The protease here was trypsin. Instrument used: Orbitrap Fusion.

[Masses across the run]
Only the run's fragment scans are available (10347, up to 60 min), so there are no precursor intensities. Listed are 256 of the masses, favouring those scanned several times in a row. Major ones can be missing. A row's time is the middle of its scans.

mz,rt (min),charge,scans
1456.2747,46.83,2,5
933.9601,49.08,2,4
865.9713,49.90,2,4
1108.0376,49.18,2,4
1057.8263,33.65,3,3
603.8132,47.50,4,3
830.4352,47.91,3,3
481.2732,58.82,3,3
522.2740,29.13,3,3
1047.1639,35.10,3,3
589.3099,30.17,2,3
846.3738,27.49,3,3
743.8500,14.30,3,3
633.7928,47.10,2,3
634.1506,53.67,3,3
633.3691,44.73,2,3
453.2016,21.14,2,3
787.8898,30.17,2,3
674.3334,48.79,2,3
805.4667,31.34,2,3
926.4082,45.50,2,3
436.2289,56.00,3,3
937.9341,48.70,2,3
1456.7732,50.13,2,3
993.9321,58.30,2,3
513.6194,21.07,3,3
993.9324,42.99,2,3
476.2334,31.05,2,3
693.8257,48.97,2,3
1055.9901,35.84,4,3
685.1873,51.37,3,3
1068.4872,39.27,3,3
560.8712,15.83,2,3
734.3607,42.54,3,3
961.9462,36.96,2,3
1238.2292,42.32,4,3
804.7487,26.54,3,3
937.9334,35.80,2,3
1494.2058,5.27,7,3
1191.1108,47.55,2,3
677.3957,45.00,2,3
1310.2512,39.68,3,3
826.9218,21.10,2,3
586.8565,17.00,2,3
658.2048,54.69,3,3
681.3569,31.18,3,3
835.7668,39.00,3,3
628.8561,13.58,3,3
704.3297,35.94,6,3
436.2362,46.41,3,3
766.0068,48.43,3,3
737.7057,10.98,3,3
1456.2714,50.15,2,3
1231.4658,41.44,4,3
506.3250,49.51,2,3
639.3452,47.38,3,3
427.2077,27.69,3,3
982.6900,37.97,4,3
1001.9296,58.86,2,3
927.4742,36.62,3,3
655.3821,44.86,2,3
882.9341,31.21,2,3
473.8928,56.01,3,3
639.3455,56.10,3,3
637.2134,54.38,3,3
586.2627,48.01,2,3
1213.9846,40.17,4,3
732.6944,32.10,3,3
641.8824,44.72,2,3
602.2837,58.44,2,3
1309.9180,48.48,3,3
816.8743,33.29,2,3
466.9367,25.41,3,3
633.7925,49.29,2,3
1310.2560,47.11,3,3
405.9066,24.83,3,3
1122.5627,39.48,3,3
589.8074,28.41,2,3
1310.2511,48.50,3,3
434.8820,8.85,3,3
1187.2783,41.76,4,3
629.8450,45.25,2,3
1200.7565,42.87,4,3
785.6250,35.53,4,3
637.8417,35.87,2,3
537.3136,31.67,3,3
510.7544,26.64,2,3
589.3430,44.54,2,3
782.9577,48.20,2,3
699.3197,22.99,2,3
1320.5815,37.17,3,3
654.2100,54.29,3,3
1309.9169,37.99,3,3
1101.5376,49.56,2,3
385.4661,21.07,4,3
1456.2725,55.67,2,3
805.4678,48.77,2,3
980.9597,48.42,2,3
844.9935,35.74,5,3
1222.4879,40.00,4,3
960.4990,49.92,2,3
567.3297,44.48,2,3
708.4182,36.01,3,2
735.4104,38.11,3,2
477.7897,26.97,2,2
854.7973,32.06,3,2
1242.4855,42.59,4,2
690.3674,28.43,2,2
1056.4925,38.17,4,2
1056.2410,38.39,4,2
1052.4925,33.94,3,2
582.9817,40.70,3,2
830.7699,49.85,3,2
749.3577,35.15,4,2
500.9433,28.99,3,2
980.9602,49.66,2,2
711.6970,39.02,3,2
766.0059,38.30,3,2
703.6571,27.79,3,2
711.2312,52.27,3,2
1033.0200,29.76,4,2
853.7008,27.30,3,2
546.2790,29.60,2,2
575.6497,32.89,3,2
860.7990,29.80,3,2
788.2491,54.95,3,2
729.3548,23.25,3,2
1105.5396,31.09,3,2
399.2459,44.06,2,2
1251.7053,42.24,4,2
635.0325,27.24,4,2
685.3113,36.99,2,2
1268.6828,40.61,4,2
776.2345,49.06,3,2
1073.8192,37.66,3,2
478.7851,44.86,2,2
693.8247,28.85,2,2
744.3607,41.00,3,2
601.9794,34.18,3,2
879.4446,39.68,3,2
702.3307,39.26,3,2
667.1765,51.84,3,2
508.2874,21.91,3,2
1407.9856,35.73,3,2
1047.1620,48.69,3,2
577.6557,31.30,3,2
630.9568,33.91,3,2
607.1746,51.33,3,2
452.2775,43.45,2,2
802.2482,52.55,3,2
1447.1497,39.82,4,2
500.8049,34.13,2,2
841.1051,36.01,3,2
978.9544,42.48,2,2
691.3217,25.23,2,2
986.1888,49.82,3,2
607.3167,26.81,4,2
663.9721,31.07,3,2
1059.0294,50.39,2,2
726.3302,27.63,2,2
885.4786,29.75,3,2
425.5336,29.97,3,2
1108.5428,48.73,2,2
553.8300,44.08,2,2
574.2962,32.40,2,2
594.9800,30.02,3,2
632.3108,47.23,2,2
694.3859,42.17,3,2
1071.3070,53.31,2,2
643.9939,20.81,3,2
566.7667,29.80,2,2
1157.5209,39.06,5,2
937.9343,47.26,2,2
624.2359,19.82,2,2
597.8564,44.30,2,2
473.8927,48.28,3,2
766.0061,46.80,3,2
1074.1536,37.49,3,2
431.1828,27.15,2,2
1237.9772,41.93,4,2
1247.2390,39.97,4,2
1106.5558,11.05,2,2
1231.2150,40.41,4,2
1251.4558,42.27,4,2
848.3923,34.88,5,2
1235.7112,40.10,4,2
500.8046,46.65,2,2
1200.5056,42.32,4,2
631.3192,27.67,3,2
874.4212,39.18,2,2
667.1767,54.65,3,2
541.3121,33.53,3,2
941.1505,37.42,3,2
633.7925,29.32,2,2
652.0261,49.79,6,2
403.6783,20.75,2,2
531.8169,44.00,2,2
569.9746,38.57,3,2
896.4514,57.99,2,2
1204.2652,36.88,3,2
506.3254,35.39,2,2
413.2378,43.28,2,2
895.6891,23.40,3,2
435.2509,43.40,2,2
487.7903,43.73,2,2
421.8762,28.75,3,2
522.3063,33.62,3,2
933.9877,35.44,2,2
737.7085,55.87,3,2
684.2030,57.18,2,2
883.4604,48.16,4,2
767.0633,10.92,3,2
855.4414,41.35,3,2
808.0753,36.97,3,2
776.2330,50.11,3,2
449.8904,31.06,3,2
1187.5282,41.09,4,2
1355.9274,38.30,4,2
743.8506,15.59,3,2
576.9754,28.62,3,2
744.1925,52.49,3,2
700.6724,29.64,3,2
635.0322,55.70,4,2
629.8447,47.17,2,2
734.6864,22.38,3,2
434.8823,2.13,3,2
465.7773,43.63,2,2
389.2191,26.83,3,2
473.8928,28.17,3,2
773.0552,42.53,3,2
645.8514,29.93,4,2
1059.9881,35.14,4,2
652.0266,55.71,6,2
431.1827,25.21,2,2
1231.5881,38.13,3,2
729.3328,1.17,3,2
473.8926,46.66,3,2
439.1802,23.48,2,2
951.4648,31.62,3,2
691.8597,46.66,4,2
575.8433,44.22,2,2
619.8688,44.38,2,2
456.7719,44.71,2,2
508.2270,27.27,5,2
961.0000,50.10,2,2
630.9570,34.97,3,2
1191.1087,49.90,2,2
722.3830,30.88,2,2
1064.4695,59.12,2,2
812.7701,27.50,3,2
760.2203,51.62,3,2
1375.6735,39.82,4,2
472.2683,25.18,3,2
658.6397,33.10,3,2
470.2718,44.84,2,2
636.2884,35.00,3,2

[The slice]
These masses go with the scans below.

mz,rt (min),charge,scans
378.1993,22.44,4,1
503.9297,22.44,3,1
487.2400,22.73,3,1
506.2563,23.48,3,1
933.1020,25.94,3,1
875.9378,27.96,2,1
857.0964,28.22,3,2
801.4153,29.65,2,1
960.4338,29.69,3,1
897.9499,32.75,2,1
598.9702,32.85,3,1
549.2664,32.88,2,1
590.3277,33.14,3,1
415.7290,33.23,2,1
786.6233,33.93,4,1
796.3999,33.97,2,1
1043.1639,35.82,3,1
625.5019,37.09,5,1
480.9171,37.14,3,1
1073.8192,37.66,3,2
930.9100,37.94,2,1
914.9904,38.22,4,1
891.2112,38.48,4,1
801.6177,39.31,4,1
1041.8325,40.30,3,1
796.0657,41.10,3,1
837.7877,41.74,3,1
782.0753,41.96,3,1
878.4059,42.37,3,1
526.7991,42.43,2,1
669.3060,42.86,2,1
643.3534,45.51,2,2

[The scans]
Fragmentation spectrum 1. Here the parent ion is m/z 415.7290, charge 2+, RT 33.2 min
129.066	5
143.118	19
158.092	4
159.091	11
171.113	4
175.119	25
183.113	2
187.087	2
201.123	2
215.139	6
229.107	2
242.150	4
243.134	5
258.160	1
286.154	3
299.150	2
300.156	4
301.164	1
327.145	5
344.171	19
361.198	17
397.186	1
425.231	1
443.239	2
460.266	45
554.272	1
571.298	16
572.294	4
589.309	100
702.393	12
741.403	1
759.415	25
Peaks accounted for: 589.309 (y4); 460.266 (y3); 759.415 (y6); 175.119 (y1); 143.118 (int. GI-CO); 344.171 (y2-NH3); 361.198 (y2); 571.298 (y4-H2O); 702.393 (y5); 159.091 (imm W); 215.139 (int. IE-CO); 129.066 (b2); 243.134 (int. IE); 171.113 (int. GI); 158.092 (y1-NH3); 242.150 (b3); 300.156 (int. GIE); 286.154 (y4-H2O++); 443.239 (y3-NH3); 741.403 (y6-H2O)
Best candidate: AGIEVWR
ID confidence: confident
Other candidates: none

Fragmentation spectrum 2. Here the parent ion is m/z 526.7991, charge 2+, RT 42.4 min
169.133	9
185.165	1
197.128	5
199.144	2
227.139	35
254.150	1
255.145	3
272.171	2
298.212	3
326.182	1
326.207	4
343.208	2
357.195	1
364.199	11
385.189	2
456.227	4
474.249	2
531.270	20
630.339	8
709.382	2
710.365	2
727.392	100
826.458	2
Peaks accounted for: 727.392 (y7); 227.139 (b2); 531.270 (y5); 364.199 (y7++); 169.133 (int. VP-CO); 630.339 (y6); 197.128 (int. VP); 326.207 (b3); 456.227 (int. PVGMA); 298.212 (a3); 255.145 (y2-NH3); 272.171 (y2); 826.458 (y8); 199.144 (a2); 710.365 (y7-NH3); 343.208 (y3); 474.249 (y4); 385.189 (int. PVGM); 254.150 (int. PVG); 326.182 (y3-NH3)
Best candidate: (ac)-ALVPVGMAPR
ID confidence: confident
Other candidates: none

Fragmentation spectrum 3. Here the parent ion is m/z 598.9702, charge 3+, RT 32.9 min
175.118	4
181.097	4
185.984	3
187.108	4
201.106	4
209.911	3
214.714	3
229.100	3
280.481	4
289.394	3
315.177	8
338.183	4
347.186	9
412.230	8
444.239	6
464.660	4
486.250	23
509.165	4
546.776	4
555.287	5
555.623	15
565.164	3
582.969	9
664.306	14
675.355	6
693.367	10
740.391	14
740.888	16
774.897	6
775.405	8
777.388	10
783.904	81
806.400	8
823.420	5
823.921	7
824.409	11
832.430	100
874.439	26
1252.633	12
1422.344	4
Peaks accounted for: 832.430 (y15++); 783.904 (y14++); 874.439 (y7); 486.250 (y8++); 740.888 (y13++ 13C); 740.391 (y13++); 664.306 (y5); 1252.633 (y11); 824.409 (b8); 777.388 (y6); 775.405 (y14-H2O++ 13C); 412.230 (int. PSAR); 315.177 (int. SAR); 806.400 (b8-H2O); 823.921 (y15-NH3++); 774.897 (y14-H2O++); 555.287 (y15+++); 823.420 (y15-H2O++); 201.106 (a2); 175.118 (y1); 229.100 (b2)
Best candidate: MPSARPPSPPLSSWER
ID confidence: confident
Other candidates: none

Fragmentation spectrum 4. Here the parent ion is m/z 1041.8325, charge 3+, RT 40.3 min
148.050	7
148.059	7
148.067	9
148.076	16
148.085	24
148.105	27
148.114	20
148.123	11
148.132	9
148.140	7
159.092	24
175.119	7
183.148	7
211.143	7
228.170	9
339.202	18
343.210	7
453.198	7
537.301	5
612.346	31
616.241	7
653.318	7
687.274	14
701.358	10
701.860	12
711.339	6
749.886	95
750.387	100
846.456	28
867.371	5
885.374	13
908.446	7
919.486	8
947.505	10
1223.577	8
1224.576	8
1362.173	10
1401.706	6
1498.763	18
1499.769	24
Peaks accounted for: 750.387 (y14++ 13C); 749.886 (y14++); 612.346 (y6); 846.456 (y8); 159.092 (imm W); 1499.769 (y14 13C); 1498.763 (y14); 339.202 (int. PLQ); 701.860 (y13++ 13C); 947.505 (y9); 701.358 (y13++); 453.198 (int. PPEE); 653.318 (int. PPEEVT); 175.119 (y1); 343.210 (y3); 1401.706 (y13); 537.301 (int. PTPLQ)
Best candidate: ESWPGMGSGEAPTPLQPPEEVTPHPATPAR
ID confidence: tentative
Other candidates: none

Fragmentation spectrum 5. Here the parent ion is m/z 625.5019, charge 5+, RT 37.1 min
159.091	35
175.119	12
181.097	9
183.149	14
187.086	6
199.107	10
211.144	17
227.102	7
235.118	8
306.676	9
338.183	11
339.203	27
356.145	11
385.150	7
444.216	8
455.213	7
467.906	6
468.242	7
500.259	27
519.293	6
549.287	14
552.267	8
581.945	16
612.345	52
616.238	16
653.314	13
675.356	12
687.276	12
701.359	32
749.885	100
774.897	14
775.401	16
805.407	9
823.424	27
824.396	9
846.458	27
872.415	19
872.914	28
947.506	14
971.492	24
Peaks accounted for: 749.885 (y14++); 612.345 (y6); 159.091 (imm W); 701.359 (y13++); 339.203 (int. PLQ); 846.458 (y8); 500.259 (y14+++); 211.144 (int. PL); 183.149 (int. PL-CO); 947.506 (y9); 653.314 (int. PPEEVT); 175.119 (y1); 356.145 (int. PEE); 199.107 (int. PT); 306.676 (y6++); 805.407 (y15-NH3++); 181.097 (int. PT-H2O); 235.118 (int. PH); 552.267 (int. PPEEV); 468.242 (y13+++ 13C); 455.213 (int. PEEV); 227.102 (int. PE); 385.150 (b3-H2O); 467.906 (y13+++)
Best candidate: ESWPGMGSGEAPTPLQPPEEVTPHPATPAR
ID confidence: tentative
Other candidates: none

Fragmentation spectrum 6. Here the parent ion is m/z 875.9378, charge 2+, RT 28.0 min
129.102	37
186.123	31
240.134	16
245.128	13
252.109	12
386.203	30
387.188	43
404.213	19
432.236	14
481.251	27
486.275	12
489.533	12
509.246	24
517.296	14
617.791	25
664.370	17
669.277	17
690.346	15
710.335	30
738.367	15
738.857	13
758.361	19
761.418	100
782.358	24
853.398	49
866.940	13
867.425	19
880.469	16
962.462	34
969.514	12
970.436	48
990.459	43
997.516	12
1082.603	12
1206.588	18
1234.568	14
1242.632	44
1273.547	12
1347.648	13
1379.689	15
Peaks accounted for: 761.418 (y6); 853.398 (b8); 1242.632 (y10); 990.459 (b9); 387.188 (y3-NH3); 129.102 (y1-H2O); 962.462 (a9); 386.203 (y3-H2O); 481.251 (a5); 617.791 (b11++); 509.246 (b5); 782.358 (b7); 867.425 (prec-NH3++); 404.213 (y3); 1206.588 (a11); 669.277 (b6); 664.370 (y5); 240.134 (b3-H2O); 880.469 (y7-H2O); 690.346 (y11++); 1379.689 (y11); 738.367 (b13++); 1234.568 (b11); 517.296 (y4); 1347.648 (b12); 866.940 (prec-H2O++); 738.857 (y12-NH3++); 245.128 (int. PF); 969.514 (y8); 1082.603 (y9); 252.109 (int. NH)
Best candidate: ASVNHC(cam)LAHPFIQEK
ID confidence: confident
Other candidates: none

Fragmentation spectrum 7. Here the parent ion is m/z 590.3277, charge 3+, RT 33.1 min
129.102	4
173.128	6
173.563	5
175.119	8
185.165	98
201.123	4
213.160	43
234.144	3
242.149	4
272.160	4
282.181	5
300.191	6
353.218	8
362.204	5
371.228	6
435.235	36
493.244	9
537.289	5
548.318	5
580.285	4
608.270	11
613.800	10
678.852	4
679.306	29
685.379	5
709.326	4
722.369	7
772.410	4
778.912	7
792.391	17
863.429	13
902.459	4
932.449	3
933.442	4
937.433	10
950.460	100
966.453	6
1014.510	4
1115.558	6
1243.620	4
Peaks accounted for: 185.165 (a2); 213.160 (b2); 435.235 (y3); 613.800 (y10-NH3++); 175.119 (y1); 778.912 (y13++); 722.369 (y12++); 173.128 (int. LS-CO); 1115.558 (y9); 548.318 (y4); 685.379 (y5); 678.852 (y11++); 772.410 (y6); 201.123 (int. LS); 242.149 (int. LQ); 1014.510 (y8); 1243.620 (y10)
Best candidate: VILSLQTNQSHIPYR
ID confidence: confident
Other candidates: none

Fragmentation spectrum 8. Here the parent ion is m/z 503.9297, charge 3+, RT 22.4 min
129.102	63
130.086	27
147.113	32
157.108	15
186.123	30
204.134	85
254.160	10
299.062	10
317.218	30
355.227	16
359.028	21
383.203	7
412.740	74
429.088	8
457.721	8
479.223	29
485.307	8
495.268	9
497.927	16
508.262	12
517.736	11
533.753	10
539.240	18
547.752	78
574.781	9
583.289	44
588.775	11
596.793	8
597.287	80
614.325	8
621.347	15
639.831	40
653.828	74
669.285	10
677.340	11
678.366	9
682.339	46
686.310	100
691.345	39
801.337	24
Peaks accounted for: 686.310 (b6); 204.134 (y2); 597.287 (b10++); 547.752 (b9++); 653.828 (b11++); 412.740 (y7++); 129.102 (y1-H2O); 682.339 (b12++); 147.113 (y1); 186.123 (y2-H2O); 317.218 (y3); 479.223 (b8++); 130.086 (y1-NH3); 801.337 (b7); 539.240 (b9-NH3++); 355.227 (y6++); 497.927 (prec-H2O+++); 508.262 (int. DRHV); 588.775 (b10-NH3++); 677.340 (y12++); 669.285 (b6-NH3); 254.160 (b2); 383.203 (b3)
Best candidate: RPETSDDRHVLGK
ID confidence: confident
Other candidates: none

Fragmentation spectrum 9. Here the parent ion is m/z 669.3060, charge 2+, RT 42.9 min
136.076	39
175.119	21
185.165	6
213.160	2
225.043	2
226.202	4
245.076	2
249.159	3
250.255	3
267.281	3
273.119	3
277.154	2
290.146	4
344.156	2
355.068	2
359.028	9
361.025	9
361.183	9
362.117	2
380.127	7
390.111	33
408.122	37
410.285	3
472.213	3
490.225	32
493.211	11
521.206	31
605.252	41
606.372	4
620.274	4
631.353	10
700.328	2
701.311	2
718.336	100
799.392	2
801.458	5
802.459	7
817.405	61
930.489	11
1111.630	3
Peaks accounted for: 718.336 (y6); 817.405 (y7); 605.252 (y5); 136.076 (imm Y); 408.122 (b3); 390.111 (b3-H2O); 490.225 (y4); 521.206 (b4); 175.119 (y1); 930.489 (y8); 493.211 (a4); 361.183 (y3); 380.127 (a3); 185.165 (int. LV-CO); 620.274 (b5); 290.146 (y2); 273.119 (y2-NH3); 249.159 (int. YL-CO); 472.213 (y4-H2O); 701.311 (y6-NH3); 213.160 (int. LV); 344.156 (y3-NH3); 700.328 (y6-H2O); 277.154 (int. YL); 799.392 (y7-H2O); 245.076 (int. DE)
Best candidate: C(pyrocam)TYLVLDEADR
ID confidence: leaning
Other candidates: none

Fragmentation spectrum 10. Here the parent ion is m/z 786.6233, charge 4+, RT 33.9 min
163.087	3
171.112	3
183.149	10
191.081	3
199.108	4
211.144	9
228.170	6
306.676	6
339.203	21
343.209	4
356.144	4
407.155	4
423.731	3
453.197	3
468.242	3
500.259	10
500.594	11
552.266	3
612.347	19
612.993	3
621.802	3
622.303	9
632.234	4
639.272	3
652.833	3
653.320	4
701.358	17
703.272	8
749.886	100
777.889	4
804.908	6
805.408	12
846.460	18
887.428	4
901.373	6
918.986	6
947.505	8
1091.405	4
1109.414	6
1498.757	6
Peaks accounted for: 749.886 (y14++); 339.203 (int. PLQ); 612.347 (y6); 846.460 (y8); 701.358 (y13++); 805.408 (y15-NH3++); 500.594 (y14+++ 13C); 500.259 (y14+++); 183.149 (int. PL-CO); 211.144 (int. PL); 947.505 (y9); 1498.757 (y14); 804.908 (y15-H2O++); 1109.414 (b11); 918.986 (y17++); 306.676 (y6++); 343.209 (y3); 199.108 (int. PT); 407.155 (b3); 356.144 (int. PEE); 1091.405 (b11-H2O); 652.833 (y12++); 423.731 (y8++); 453.197 (int. PPEE); 612.993 (y17+++); 171.112 (int. PT-CO); 552.266 (int. PPEEV)
Best candidate: ESW(kyn)PGM(ox)GSGEAPTPLQPPEEVTPHPATPAR
ID confidence: doubtful
Other candidates: ESW(kyn)P(ox)GMGSGEAPTPLQPPEEVTPHPATPAR (doubtful)

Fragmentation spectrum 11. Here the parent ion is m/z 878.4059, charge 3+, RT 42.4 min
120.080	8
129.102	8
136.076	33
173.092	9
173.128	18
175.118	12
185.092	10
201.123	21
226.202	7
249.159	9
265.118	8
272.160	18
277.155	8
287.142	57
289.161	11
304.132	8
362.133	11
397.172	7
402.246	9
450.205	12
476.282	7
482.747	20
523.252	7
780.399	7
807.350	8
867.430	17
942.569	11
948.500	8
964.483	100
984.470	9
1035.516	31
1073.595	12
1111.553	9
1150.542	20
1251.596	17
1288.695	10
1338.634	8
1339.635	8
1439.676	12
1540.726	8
Peaks accounted for: 964.483 (y8); 287.142 (b2); 136.076 (imm Y); 1035.516 (y9); 1150.542 (y10); 482.747 (y8++); 867.430 (y7); 1251.596 (y11); 450.205 (b3); 1439.676 (y13); 175.118 (y1); 289.161 (y2); 185.092 (int. PS); 402.246 (y3); 249.159 (int. IY-CO); 173.092 (int. AT); 984.470 (y19++); 1339.635 (y12 13C); 1540.726 (y14); 1338.634 (y12); 277.155 (int. IY); 265.118 (int. YT); 780.399 (y6)
Best candidate: (ac)-MIYTDPTTGATTSTDAPSTNYLNR
ID confidence: confident
Other candidates: none

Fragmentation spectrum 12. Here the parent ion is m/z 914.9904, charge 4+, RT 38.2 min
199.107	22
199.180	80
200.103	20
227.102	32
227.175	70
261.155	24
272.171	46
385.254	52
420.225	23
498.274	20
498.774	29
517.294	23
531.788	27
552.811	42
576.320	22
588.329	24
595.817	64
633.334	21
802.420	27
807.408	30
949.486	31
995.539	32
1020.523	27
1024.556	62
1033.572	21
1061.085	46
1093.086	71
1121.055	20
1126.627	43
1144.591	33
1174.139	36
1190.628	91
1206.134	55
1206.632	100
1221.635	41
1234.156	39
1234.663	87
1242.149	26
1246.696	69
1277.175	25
Peaks accounted for: 1206.632 (y21++ 13C); 1190.628 (y10); 1234.663 (b25++ 13C); 199.180 (a2); 1093.086 (y19++); 227.175 (b2); 1246.696 (b14); 595.817 (y10++); 1024.556 (b21++); 1206.134 (y21++); 1061.085 (y19-CH4SO++); 1126.627 (y10-CH4SO); 552.811 (b12++); 1234.156 (b25++); 1174.139 (y21-CH4SO++); 227.102 (int. PE); 1277.175 (y23++); 588.329 (b13++); 261.155 (y2); 517.294 (b11++); 420.225 (int. PQPP); 199.107 (int. PE-CO); 1033.572 (b11); 633.334 (y5); 200.103 (int. AQ)
Best candidate: LLAQVSGGHAVAAAPEPPRPQPPPQPM(ox)SLLQMLNK
ID confidence: leaning
Other candidates: LLAQVSGGHAVAAAPEPPRPQPPPQPMSLLQM(ox)LNK (doubtful)

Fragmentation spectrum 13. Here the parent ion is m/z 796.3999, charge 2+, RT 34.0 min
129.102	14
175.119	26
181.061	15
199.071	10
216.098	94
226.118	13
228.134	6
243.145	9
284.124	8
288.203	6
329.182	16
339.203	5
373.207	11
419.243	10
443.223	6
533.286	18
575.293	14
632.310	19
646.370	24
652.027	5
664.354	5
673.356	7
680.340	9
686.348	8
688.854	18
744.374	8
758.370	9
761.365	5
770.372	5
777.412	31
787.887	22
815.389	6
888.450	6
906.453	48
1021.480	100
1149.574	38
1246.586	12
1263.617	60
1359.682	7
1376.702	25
Peaks accounted for: 1021.480 (y8); 216.098 (b2); 1263.617 (y10); 906.453 (y7); 1149.574 (y9); 777.412 (y6); 175.119 (y1); 1376.702 (y11); 646.370 (y5); 787.887 (prec-NH3++); 632.310 (y10++); 533.286 (y4); 688.854 (y11++); 329.182 (b3); 575.293 (y9++); 1246.586 (y10-NH3); 419.243 (y3); 199.071 (b2-NH3); 243.145 (int. NK); 680.340 (y11-NH3++); 744.374 (y12-NH3++); 686.348 (b6); 1359.682 (y11-NH3); 228.134 (int. LN); 888.450 (y7-H2O); 288.203 (y2); 815.389 (b7); 443.223 (b4)
Best candidate: SQLNKDEMLNMIR
ID confidence: confident
Other candidates: none

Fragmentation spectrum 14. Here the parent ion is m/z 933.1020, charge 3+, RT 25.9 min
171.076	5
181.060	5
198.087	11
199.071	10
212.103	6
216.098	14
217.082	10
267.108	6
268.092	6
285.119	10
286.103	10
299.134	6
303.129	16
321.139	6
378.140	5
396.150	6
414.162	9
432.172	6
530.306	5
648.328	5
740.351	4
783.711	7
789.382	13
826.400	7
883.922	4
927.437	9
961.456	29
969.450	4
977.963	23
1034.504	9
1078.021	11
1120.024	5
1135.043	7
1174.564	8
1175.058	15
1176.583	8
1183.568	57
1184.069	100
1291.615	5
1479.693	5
Peaks accounted for: 1184.069 (y22++ 13C); 1183.568 (y22++); 961.456 (y8); 977.963 (y18++); 303.129 (int. SSQ); 1175.058 (y22-NH3++); 216.098 (int. SQ); 198.087 (int. SQ-H2O); 1078.021 (y20++); 285.119 (int. SSQ-H2O); 199.071 (b2-H2O); 217.082 (b2); 286.103 (b3-H2O); 414.162 (b4-H2O); 927.437 (y17++); 1034.504 (y19++); 1176.583 (y10); 1174.564 (y22-H2O++); 1135.043 (y21++); 299.134 (int. PNS); 212.103 (int. PN); 432.172 (b4); 648.328 (y5); 1291.615 (y11); 1479.693 (y13); 883.922 (y16++); 740.351 (y13++); 969.450 (y18-NH3++)
Best candidate: ESSQPNSLTSSSISTDSKPSESREEK
ID confidence: confident
Other candidates: none

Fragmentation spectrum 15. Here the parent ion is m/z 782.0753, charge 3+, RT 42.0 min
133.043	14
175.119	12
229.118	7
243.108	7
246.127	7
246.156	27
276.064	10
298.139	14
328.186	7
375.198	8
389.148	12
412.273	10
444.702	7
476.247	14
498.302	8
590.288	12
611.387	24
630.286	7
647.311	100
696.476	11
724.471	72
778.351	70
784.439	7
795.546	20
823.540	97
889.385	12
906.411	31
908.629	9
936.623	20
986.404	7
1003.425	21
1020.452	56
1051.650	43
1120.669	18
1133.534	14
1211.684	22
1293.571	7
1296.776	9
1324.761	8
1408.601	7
Peaks accounted for: 647.311 (y6); 823.540 (b7); 724.471 (b6); 778.351 (y7); 1020.452 (y9); 1051.650 (b9); 906.411 (y8); 246.156 (y2); 611.387 (b5); 1211.684 (b10); 1003.425 (y9-NH3); 936.623 (b8); 795.546 (a7); 1133.534 (y10); 133.043 (imm C(cam)); 476.247 (y4); 889.385 (y8-NH3); 175.119 (y1); 389.148 (int. LDC(cam)); 590.288 (y5); 696.476 (a6); 276.064 (int. DC(cam)); 412.273 (b7++); 908.629 (a8); 1296.776 (a11); 498.302 (b4); 1324.761 (b11); 375.198 (y3); 328.186 (int. VLD); 630.286 (y6-NH3); 229.118 (int. EV); 243.108 (int. NQ); 1293.571 (y11); 1408.601 (y12); 444.702 (y8-H2O++)
Best candidate: IREVLLVLDC(cam)LNQMGNTEAR
ID confidence: confident
Other candidates: none

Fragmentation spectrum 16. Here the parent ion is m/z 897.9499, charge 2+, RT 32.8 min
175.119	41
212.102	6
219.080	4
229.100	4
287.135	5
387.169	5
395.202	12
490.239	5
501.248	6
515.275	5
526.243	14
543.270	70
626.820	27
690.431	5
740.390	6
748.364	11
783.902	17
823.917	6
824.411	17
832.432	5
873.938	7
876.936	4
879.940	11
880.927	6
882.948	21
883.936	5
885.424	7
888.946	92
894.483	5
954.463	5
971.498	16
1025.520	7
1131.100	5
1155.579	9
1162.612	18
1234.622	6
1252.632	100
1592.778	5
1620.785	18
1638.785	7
Same neutral mass as scan 3, at another charge and at about the same time. Shared peaks include that scan's b2, b8, y1, y11, y13++, y14++ and y15++.
Peaks accounted for: 1252.632 (y11); 888.946 (prec-H2O++); 543.270 (b5); 175.119 (y1); 626.820 (y11++); 1620.785 (b15); 783.902 (y14++); 824.411 (b8); 971.498 (y8); 526.243 (b5-NH3); 1155.579 (y10); 740.390 (y13++); 501.248 (b10-NH3++); 823.917 (y15-NH3++); 1234.622 (y11-H2O); 515.275 (a5); 1592.778 (a15); 832.432 (y15++); 490.239 (y3); 387.169 (b4); 954.463 (y8-NH3); 287.135 (y2-NH3); 229.100 (b2)
Best candidate: MPSARPPSPPLSSWER
ID confidence: confident
Other candidates: none

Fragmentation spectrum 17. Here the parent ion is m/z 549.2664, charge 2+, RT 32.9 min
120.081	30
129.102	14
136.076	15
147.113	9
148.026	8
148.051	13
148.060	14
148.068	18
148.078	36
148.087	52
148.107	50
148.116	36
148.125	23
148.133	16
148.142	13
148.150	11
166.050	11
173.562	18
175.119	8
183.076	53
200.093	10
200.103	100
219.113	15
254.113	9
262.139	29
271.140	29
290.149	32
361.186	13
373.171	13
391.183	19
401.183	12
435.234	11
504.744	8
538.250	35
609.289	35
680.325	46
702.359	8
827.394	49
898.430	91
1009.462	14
Peaks accounted for: 200.103 (b2); 898.430 (y8); 183.076 (b2-NH3); 827.394 (y7); 680.325 (y6); 538.250 (y4); 609.289 (y5); 290.149 (int. AFA); 120.081 (imm F); 271.140 (b3); 262.139 (y2); 391.183 (y3); 219.113 (int. AF); 129.102 (y1-H2O); 1009.462 (y9-NH3); 361.186 (int. AFAA); 373.171 (y3-H2O); 401.183 (b4-NH3); 254.113 (b3-NH3); 147.113 (y1); 504.744 (y9-H2O++)
Best candidate: AQAFAAFEDK
ID confidence: confident
Other candidates: none

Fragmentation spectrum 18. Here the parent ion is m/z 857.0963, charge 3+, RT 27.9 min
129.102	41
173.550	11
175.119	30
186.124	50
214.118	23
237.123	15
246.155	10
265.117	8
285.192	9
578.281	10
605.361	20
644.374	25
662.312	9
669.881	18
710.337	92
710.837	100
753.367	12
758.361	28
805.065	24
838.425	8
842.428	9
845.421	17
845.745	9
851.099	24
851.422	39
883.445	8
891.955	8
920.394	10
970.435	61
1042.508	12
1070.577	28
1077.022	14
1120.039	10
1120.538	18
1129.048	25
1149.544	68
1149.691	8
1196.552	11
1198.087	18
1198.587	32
Peaks accounted for: 186.124 (a3); 129.102 (a2); 851.422 (prec-NH3+++); 1198.587 (y22-NH3++); 175.119 (y1); 1129.048 (y20++); 805.065 (y22+++); 851.099 (prec-H2O+++); 214.118 (b3); 605.361 (y10++); 1120.538 (y20-NH3++); 669.881 (y11++); 1198.087 (b23++); 1077.022 (y19-NH3++); 1120.039 (y20-H2O++); 891.955 (y15++); 883.445 (y15-NH3++)
Best candidate: GVGVSSGGWGEEEERKPRPIGTER
ID confidence: fairly confident
Other candidates: none

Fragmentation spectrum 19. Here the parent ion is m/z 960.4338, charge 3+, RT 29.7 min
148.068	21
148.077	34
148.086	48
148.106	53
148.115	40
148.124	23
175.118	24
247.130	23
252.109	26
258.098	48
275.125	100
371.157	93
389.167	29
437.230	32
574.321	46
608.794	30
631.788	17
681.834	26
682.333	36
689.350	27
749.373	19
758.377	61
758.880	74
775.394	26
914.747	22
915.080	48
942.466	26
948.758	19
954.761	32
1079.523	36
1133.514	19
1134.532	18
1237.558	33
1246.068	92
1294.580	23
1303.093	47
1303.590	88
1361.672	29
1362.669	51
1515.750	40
Peaks accounted for: 275.125 (b2); 371.157 (b3-H2O); 1246.068 (y20++); 1303.590 (y21++ 13C); 915.080 (y22+++ 13C); 1303.093 (y21++); 574.321 (y4); 1237.558 (y20-NH3++); 954.761 (prec-NH3+++); 389.167 (b3); 689.350 (y5); 175.118 (y1); 247.130 (a2); 1294.580 (y21-NH3++); 914.747 (y22+++); 1133.514 (y18++); 631.788 (y10++)
Best candidate: HHNPQHQQYANYVHSFSDDGRWR
ID confidence: fairly confident
Other candidates: none

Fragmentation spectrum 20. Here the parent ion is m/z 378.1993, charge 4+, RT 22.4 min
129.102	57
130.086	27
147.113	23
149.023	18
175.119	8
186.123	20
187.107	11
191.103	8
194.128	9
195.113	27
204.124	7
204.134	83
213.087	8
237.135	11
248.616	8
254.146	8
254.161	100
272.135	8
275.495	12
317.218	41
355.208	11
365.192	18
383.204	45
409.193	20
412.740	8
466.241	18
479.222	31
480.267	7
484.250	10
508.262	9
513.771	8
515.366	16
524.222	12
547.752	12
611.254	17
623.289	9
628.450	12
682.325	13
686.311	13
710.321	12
Same neutral mass as scan 8, in a different charge state and at about the same time. Recurring here: that scan's b3, b6, b8++, b9++, y1, y2, y3 and y7++.
Peaks accounted for: 254.161 (b2); 204.134 (y2); 129.102 (y1-H2O); 383.204 (b3); 317.218 (y3); 479.222 (b8++); 130.086 (y1-NH3); 147.113 (y1); 186.123 (y2-H2O); 409.193 (int. DRH); 466.241 (b4-H2O); 365.192 (b3-H2O); 686.311 (b6); 275.495 (y7+++); 524.222 (int. DDRH); 547.752 (b9++); 355.208 (a3); 237.135 (b2-NH3); 187.107 (y2-NH3); 484.250 (b4); 508.262 (int. DRHV); 412.740 (y7++); 272.135 (int. DR); 513.771 (y9++)
Best candidate: RPETSDDRHVLGK
ID confidence: confident
Other candidates: none

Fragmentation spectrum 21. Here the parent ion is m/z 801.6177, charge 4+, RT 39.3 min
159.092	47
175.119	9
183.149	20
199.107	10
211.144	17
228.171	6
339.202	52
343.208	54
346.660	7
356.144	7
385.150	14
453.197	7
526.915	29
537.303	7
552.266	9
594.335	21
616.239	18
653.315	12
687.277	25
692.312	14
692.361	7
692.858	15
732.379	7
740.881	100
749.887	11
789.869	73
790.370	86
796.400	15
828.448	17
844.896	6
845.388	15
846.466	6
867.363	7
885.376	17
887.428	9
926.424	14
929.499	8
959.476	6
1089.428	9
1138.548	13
Peaks accounted for: 740.881 (y14-H3PO4++); 790.370 (y14++ 13C); 789.869 (y14++); 343.208 (y3); 339.202 (int. PLQ); 159.092 (imm W); 526.915 (y14+++); 594.335 (y6-H3PO4); 183.149 (int. PL-CO); 828.448 (y8-H3PO4); 211.144 (int. PL); 845.388 (y15-NH3++); 385.150 (b3-H2O); 926.424 (y8); 692.312 (y6); 653.315 (int. PPEEVT); 199.107 (int. PT); 175.119 (y1); 1089.428 (b11); 552.266 (int. PPEEV); 929.499 (y9-H3PO4); 356.144 (int. PEE); 346.660 (y6++); 537.303 (int. PTPLQ); 692.361 (y13-H3PO4++); 453.197 (int. PPEE); 844.896 (y15-H2O++)
Best candidate: ESWPGMGSGEAPTPLQPPEEVTPHPAT(ph)PAR
ID confidence: fairly confident
Other candidates: none

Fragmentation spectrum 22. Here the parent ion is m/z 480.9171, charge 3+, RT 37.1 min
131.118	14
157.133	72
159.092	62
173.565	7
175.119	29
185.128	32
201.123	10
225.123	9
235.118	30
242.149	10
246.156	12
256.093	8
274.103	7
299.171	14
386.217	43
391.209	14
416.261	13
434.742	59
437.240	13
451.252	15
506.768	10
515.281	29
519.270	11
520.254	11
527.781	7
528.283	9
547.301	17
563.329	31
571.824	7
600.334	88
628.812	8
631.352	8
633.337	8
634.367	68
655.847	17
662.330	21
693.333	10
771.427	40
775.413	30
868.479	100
Peaks accounted for: 868.479 (y8); 157.133 (a2); 634.367 (y6); 159.092 (imm W); 434.742 (y8++); 386.217 (y7++); 771.427 (y7); 185.128 (b2); 563.329 (y5); 235.118 (int. PH); 175.119 (y1); 416.261 (y4); 246.156 (y2); 519.270 (y9-NH3++); 242.149 (int. GLA); 528.283 (y9++ 13C); 256.093 (int. ASD-H2O); 628.812 (y11++); 527.781 (y9++); 274.103 (int. ASD)
Best candidate: LASDWPHAFGLAR
ID confidence: confident
Other candidates: none

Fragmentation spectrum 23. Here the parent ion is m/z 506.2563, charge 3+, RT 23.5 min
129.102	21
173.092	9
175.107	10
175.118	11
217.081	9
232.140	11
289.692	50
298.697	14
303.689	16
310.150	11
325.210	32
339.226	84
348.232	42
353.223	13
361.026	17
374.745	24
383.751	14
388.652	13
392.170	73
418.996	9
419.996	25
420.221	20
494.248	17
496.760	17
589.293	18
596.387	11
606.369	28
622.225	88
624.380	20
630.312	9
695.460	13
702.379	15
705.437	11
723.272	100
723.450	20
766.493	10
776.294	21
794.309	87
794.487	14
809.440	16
Peaks accounted for: 723.272 (y6); 622.225 (y5); 794.309 (y7); 392.170 (y3); 606.369 (b5-H2O); 776.294 (y7-H2O); 624.380 (b5); 723.450 (b6); 303.689 (b5-H2O++); 794.487 (b7); 353.223 (b6-H2O++); 695.460 (a6); 388.652 (y7-H2O++); 175.118 (y1); 705.437 (b6-H2O); 596.387 (a5); 232.140 (y2); 766.493 (a7); 217.081 (int. TD); 630.312 (y11++); 173.092 (int. AT)
Best candidate: EKRPLVATDDC(cam)GR
ID confidence: confident
Other candidates: none

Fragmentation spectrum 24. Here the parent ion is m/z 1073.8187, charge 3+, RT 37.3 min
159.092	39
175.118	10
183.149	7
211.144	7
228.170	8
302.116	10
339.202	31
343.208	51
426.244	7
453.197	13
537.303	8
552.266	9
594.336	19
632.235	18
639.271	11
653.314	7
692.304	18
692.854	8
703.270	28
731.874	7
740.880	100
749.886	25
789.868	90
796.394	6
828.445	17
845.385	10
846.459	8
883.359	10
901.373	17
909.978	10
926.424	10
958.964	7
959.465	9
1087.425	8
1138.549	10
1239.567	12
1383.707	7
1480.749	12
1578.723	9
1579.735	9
Against scan 21, the neutral mass is about 15.99 Da heavier. The peaks in common include that scan's y1, y3, y6, y8 and y14++.
Peaks accounted for: 740.880 (y14-H3PO4++); 789.868 (y14++); 343.208 (y3); 159.092 (imm W); 339.202 (int. PLQ); 594.336 (y6-H3PO4); 692.304 (y6); 828.445 (y8-H3PO4); 453.197 (int. PPEE); 1480.749 (y14-H3PO4); 926.424 (y8); 302.116 (int. PGM(ox)); 175.118 (y1); 845.385 (y15-NH3++); 909.978 (y17-H3PO4++); 1579.735 (y14 13C); 959.465 (y17++ 13C); 1578.723 (y14); 552.266 (int. PPEEV); 1087.425 (b11-H2O); 537.303 (int. PTPLQ); 653.314 (int. PPEEVT); 211.144 (int. PL); 1383.707 (y13-H3PO4); 426.244 (y4-H3PO4); 183.149 (int. PL-CO); 958.964 (y17++)
Best candidate: ESWPGM(ox)GSGEAPTPLQPPEEVTPHPAT(ph)PAR
ID confidence: tentative
Other candidates: ESW(ox)PGMGSGEAPTPLQPPEEVTPHPAT(ph)PAR (doubtful); ESWP(ox)GMGSGEAPTPLQPPEEVTPHPAT(ph)PAR (doubtful)

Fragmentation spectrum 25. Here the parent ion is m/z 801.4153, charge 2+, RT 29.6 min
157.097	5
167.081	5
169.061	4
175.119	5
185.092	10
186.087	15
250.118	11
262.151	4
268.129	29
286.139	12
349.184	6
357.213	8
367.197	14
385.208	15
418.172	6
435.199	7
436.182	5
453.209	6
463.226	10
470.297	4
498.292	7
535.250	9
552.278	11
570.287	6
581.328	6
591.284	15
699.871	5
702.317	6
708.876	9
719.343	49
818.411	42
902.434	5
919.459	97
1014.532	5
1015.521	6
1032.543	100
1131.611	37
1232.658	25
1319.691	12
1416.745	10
Peaks accounted for: 1032.543 (y9); 919.459 (y8); 719.343 (y6); 818.411 (y7); 1131.611 (y10); 268.129 (int. PST-H2O); 1232.658 (y11); 186.087 (b2); 385.208 (int. PSTV); 591.284 (y5); 1319.691 (y12); 286.139 (int. PST); 552.278 (b6-H2O); 1416.745 (y13); 463.226 (y4); 185.092 (int. PS); 708.876 (y13++); 498.292 (int. PSTVL); 453.209 (b5-H2O); 570.287 (b6); 702.317 (y6-NH3); 1015.521 (y9-NH3); 349.184 (y3); 157.097 (int. PS-CO); 1014.532 (y9-H2O); 902.434 (y8-NH3); 699.871 (y13-H2O++); 175.119 (y1); 167.081 (int. PS-H2O); 169.061 (b2-NH3); 262.151 (y2)
Best candidate: ANPSTVLTVQQNSSR
ID confidence: confident
Other candidates: none

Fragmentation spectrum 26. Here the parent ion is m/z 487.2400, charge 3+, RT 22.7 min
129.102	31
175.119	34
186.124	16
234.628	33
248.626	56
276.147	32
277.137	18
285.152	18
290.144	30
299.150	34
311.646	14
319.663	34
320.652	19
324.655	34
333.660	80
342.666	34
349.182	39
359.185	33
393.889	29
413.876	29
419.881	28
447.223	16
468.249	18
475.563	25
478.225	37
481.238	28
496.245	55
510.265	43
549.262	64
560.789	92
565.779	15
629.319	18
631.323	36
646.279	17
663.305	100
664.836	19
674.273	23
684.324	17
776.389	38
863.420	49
Peaks accounted for: 663.305 (y6); 333.660 (b6-H2O++); 549.262 (y5); 248.626 (b4++); 496.245 (b4); 863.420 (y8); 349.182 (y3); 776.389 (y7); 478.225 (y4); 299.150 (b5++); 342.666 (b6++); 175.119 (y1); 359.185 (b3); 290.144 (b5-H2O++); 481.238 (prec-H2O+++); 468.249 (a4); 684.324 (b6); 646.279 (y6-NH3); 447.223 (b8-H2O++)
Best candidate: RMAHTSLNAESSR
ID confidence: confident
Other candidates: none

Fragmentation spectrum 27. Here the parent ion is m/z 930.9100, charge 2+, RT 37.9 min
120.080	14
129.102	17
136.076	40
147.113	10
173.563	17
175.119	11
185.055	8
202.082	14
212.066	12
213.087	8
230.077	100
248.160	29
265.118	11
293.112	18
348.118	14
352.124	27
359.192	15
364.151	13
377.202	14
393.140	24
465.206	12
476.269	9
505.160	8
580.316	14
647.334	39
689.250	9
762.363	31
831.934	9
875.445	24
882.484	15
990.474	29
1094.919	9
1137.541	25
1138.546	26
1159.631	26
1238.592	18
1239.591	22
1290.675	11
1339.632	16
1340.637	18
Peaks accounted for: 230.077 (b2); 136.076 (imm Y); 647.334 (y6); 762.363 (y7); 248.160 (y2); 990.474 (y9); 1138.546 (y10 13C); 1137.541 (y10); 875.445 (y8); 393.140 (b3); 1239.591 (y11 13C); 1340.637 (y12 13C); 293.112 (int. YE); 1238.592 (y11); 129.102 (y1-H2O); 1339.632 (y12); 359.192 (y3-H2O); 202.082 (a2); 377.202 (y3); 120.080 (imm F); 364.151 (int. TFD); 212.066 (b2-H2O); 265.118 (int. YE-CO); 147.113 (y1); 476.269 (y4); 505.160 (b4-NH3)
Best candidate: DNYETTFDLDGNVETK
ID confidence: confident
Other candidates: none

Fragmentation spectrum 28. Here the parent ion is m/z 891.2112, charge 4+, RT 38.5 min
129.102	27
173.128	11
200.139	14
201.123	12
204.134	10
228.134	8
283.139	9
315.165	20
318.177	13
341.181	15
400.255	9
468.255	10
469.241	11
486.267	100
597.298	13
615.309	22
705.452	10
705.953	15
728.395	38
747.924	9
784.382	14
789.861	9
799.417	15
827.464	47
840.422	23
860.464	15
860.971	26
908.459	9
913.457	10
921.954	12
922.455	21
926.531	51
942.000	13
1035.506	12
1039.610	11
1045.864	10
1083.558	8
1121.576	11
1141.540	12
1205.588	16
Peaks accounted for: 486.267 (y5); 926.531 (y9); 827.464 (y8); 728.395 (y7); 129.102 (y1-H2O); 860.971 (y16++ 13C); 840.422 (b14++); 615.309 (y6); 922.455 (b15++ 13C); 315.165 (b3); 341.181 (int. PDK); 860.464 (y16++); 200.139 (int. NL-CO); 597.298 (y6-H2O); 318.177 (y3); 942.000 (y17++); 921.954 (b15++); 201.123 (b2); 173.128 (a2); 469.241 (y5-NH3); 1039.610 (y10); 204.134 (y2); 283.139 (int. PAN); 228.134 (int. NL)
Best candidate: LSNLNSLHEWEDKLYPEPDKNIVVLEPANGK
ID confidence: fairly confident
Other candidates: none

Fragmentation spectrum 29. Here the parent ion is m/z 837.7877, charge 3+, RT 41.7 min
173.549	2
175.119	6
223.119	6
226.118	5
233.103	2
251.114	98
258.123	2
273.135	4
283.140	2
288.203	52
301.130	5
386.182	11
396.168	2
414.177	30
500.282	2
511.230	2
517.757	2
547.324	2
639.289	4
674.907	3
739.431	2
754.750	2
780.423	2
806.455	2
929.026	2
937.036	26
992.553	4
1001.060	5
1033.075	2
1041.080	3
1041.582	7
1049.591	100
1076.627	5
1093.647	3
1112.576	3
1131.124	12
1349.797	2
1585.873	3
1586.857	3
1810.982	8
Peaks accounted for: 1049.591 (y19++); 251.114 (b2); 288.203 (y2); 414.177 (b3); 937.036 (y17++); 1131.124 (y20++); 386.182 (a3); 1041.582 (y19-NH3++ 13C); 223.119 (a2); 175.119 (y1); 1076.627 (y9-NH3); 226.118 (int. PQ); 301.130 (int. HY); 1001.060 (y18++); 639.289 (b5); 992.553 (y18-NH3++); 273.135 (int. HY-CO); 1041.080 (y19-NH3++); 674.907 (y12++); 1112.576 (b20++); 1093.647 (y9); 283.140 (int. PAN); 511.230 (b4); 739.431 (y13++); 396.168 (b3-H2O); 233.103 (b2-H2O); 547.324 (y9++); 517.757 (b9++); 500.282 (y4)
Best candidate: (ac)-AHYPQPANLEAALPLLNRPDLR
ID confidence: fairly confident
Other candidates: none

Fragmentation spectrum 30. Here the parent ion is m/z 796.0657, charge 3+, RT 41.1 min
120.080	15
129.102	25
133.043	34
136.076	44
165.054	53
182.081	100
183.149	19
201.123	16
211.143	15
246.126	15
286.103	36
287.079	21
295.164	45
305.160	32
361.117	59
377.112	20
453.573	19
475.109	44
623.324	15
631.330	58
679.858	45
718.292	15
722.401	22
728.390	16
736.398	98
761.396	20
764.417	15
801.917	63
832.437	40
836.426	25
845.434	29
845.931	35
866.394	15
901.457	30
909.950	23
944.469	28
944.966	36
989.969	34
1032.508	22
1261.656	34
Peaks accounted for: 182.081 (y1); 736.398 (b13++); 801.917 (b14++); 631.330 (b11++); 295.164 (y2); 679.858 (b12++); 136.076 (imm Y); 845.931 (b15++ 13C); 133.043 (imm C(cam)); 1261.656 (b11); 989.969 (b17++); 845.434 (b15++); 836.426 (b15-H2O++); 909.950 (b16++); 377.112 (int. SEC(cam)); 183.149 (int. PL-CO); 718.292 (int. PLMSEC(cam)); 211.143 (int. PL)
Best candidate: KTPHLVNLNEDPLMSEC(cam)LLY
ID confidence: fairly confident
Other candidates: none

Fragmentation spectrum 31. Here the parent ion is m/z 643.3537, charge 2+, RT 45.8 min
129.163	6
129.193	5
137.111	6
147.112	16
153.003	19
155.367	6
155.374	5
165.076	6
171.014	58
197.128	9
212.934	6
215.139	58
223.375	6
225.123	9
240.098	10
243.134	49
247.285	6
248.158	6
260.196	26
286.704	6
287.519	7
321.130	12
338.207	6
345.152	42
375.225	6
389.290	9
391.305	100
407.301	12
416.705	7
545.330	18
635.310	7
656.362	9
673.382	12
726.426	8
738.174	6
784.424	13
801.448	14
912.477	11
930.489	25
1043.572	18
Peaks accounted for: 215.139 (a2); 243.134 (b2); 260.196 (y2); 930.489 (y8); 545.330 (y5); 1043.572 (y9); 147.112 (y1); 801.448 (y7); 784.424 (y7-NH3); 673.382 (y6); 912.477 (y8-H2O); 225.123 (b2-H2O); 656.362 (y6-NH3); 338.207 (b3-H2O); 375.225 (y3)
Best candidate: ELLEQQGIDIK
ID confidence: confident
Other candidates: none

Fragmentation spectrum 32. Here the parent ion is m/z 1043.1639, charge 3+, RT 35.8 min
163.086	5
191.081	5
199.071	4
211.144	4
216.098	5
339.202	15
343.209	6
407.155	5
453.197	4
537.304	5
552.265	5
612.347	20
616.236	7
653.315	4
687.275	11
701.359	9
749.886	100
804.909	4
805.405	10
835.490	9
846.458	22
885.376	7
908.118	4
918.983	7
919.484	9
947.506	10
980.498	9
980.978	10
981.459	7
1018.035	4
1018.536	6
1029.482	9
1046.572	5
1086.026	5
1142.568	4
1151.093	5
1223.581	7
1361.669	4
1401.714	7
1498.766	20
Peaks accounted for: 749.886 (y14++); 846.458 (y8); 612.347 (y6); 1498.766 (y14); 339.202 (int. PLQ); 805.405 (y15-NH3++); 947.506 (y9); 701.359 (y13++); 919.484 (y17++ 13C); 1401.714 (y13); 918.983 (y17++); 343.209 (y3); 1018.536 (y19++ 13C); 552.265 (int. PPEEV); 1046.572 (y10); 407.155 (b3); 537.304 (int. PTPLQ); 453.197 (int. PPEE); 653.315 (int. PPEEVT); 804.909 (y15-H2O++); 211.144 (int. PL); 199.071 (b2-H2O); 1018.035 (y19++)
Best candidate: ESW(kyn)PGMGSGEAPTPLQPPEEVTPHPATPAR
ID confidence: tentative
Other candidates: none

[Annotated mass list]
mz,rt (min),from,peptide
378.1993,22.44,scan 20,RPETSDDRHVLGK
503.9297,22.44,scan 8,RPETSDDRHVLGK
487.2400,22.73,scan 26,RMAHTSLNAESSR
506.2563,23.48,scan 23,EKRPLVATDDC(cam)GR
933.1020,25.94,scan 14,ESSQPNSLTSSSISTDSKPSESREEK
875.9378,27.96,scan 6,ASVNHC(cam)LAHPFIQEK
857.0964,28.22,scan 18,GVGVSSGGWGEEEERKPRPIGTER
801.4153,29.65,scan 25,ANPSTVLTVQQNSSR
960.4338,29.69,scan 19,HHNPQHQQYANYVHSFSDDGRWR
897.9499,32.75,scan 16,MPSARPPSPPLSSWER
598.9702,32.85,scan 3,MPSARPPSPPLSSWER
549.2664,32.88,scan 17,AQAFAAFEDK
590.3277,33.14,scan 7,VILSLQTNQSHIPYR
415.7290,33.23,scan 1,AGIEVWR
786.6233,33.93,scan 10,ESW(kyn)PGM(ox)GSGEAPTPLQPPEEVTPHPATPAR (only a guess)
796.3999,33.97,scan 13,SQLNKDEMLNMIR
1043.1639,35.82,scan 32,ESW(kyn)PGMGSGEAPTPLQPPEEVTPHPATPAR (only a guess)
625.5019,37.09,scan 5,ESWPGMGSGEAPTPLQPPEEVTPHPATPAR (uncertain)
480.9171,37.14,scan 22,LASDWPHAFGLAR
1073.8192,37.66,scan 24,ESWPGM(ox)GSGEAPTPLQPPEEVTPHPAT(ph)PAR (site uncertain)
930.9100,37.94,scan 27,DNYETTFDLDGNVETK
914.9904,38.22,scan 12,LLAQVSGGHAVAAAPEPPRPQPPPQPM(ox)SLLQMLNK (site uncertain)
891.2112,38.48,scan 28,LSNLNSLHEWEDKLYPEPDKNIVVLEPANGK
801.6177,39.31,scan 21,ESWPGMGSGEAPTPLQPPEEVTPHPAT(ph)PAR
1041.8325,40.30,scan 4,ESWPGMGSGEAPTPLQPPEEVTPHPATPAR (uncertain)
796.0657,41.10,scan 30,KTPHLVNLNEDPLMSEC(cam)LLY
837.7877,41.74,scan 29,(ac)-AHYPQPANLEAALPLLNRPDLR
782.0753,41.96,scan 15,IREVLLVLDC(cam)LNQMGNTEAR
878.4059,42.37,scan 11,(ac)-MIYTDPTTGATTSTDAPSTNYLNR
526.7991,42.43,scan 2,(ac)-ALVPVGMAPR
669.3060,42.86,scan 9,C(pyrocam)TYLVLDEADR (uncertain)
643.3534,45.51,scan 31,ELLEQQGIDIK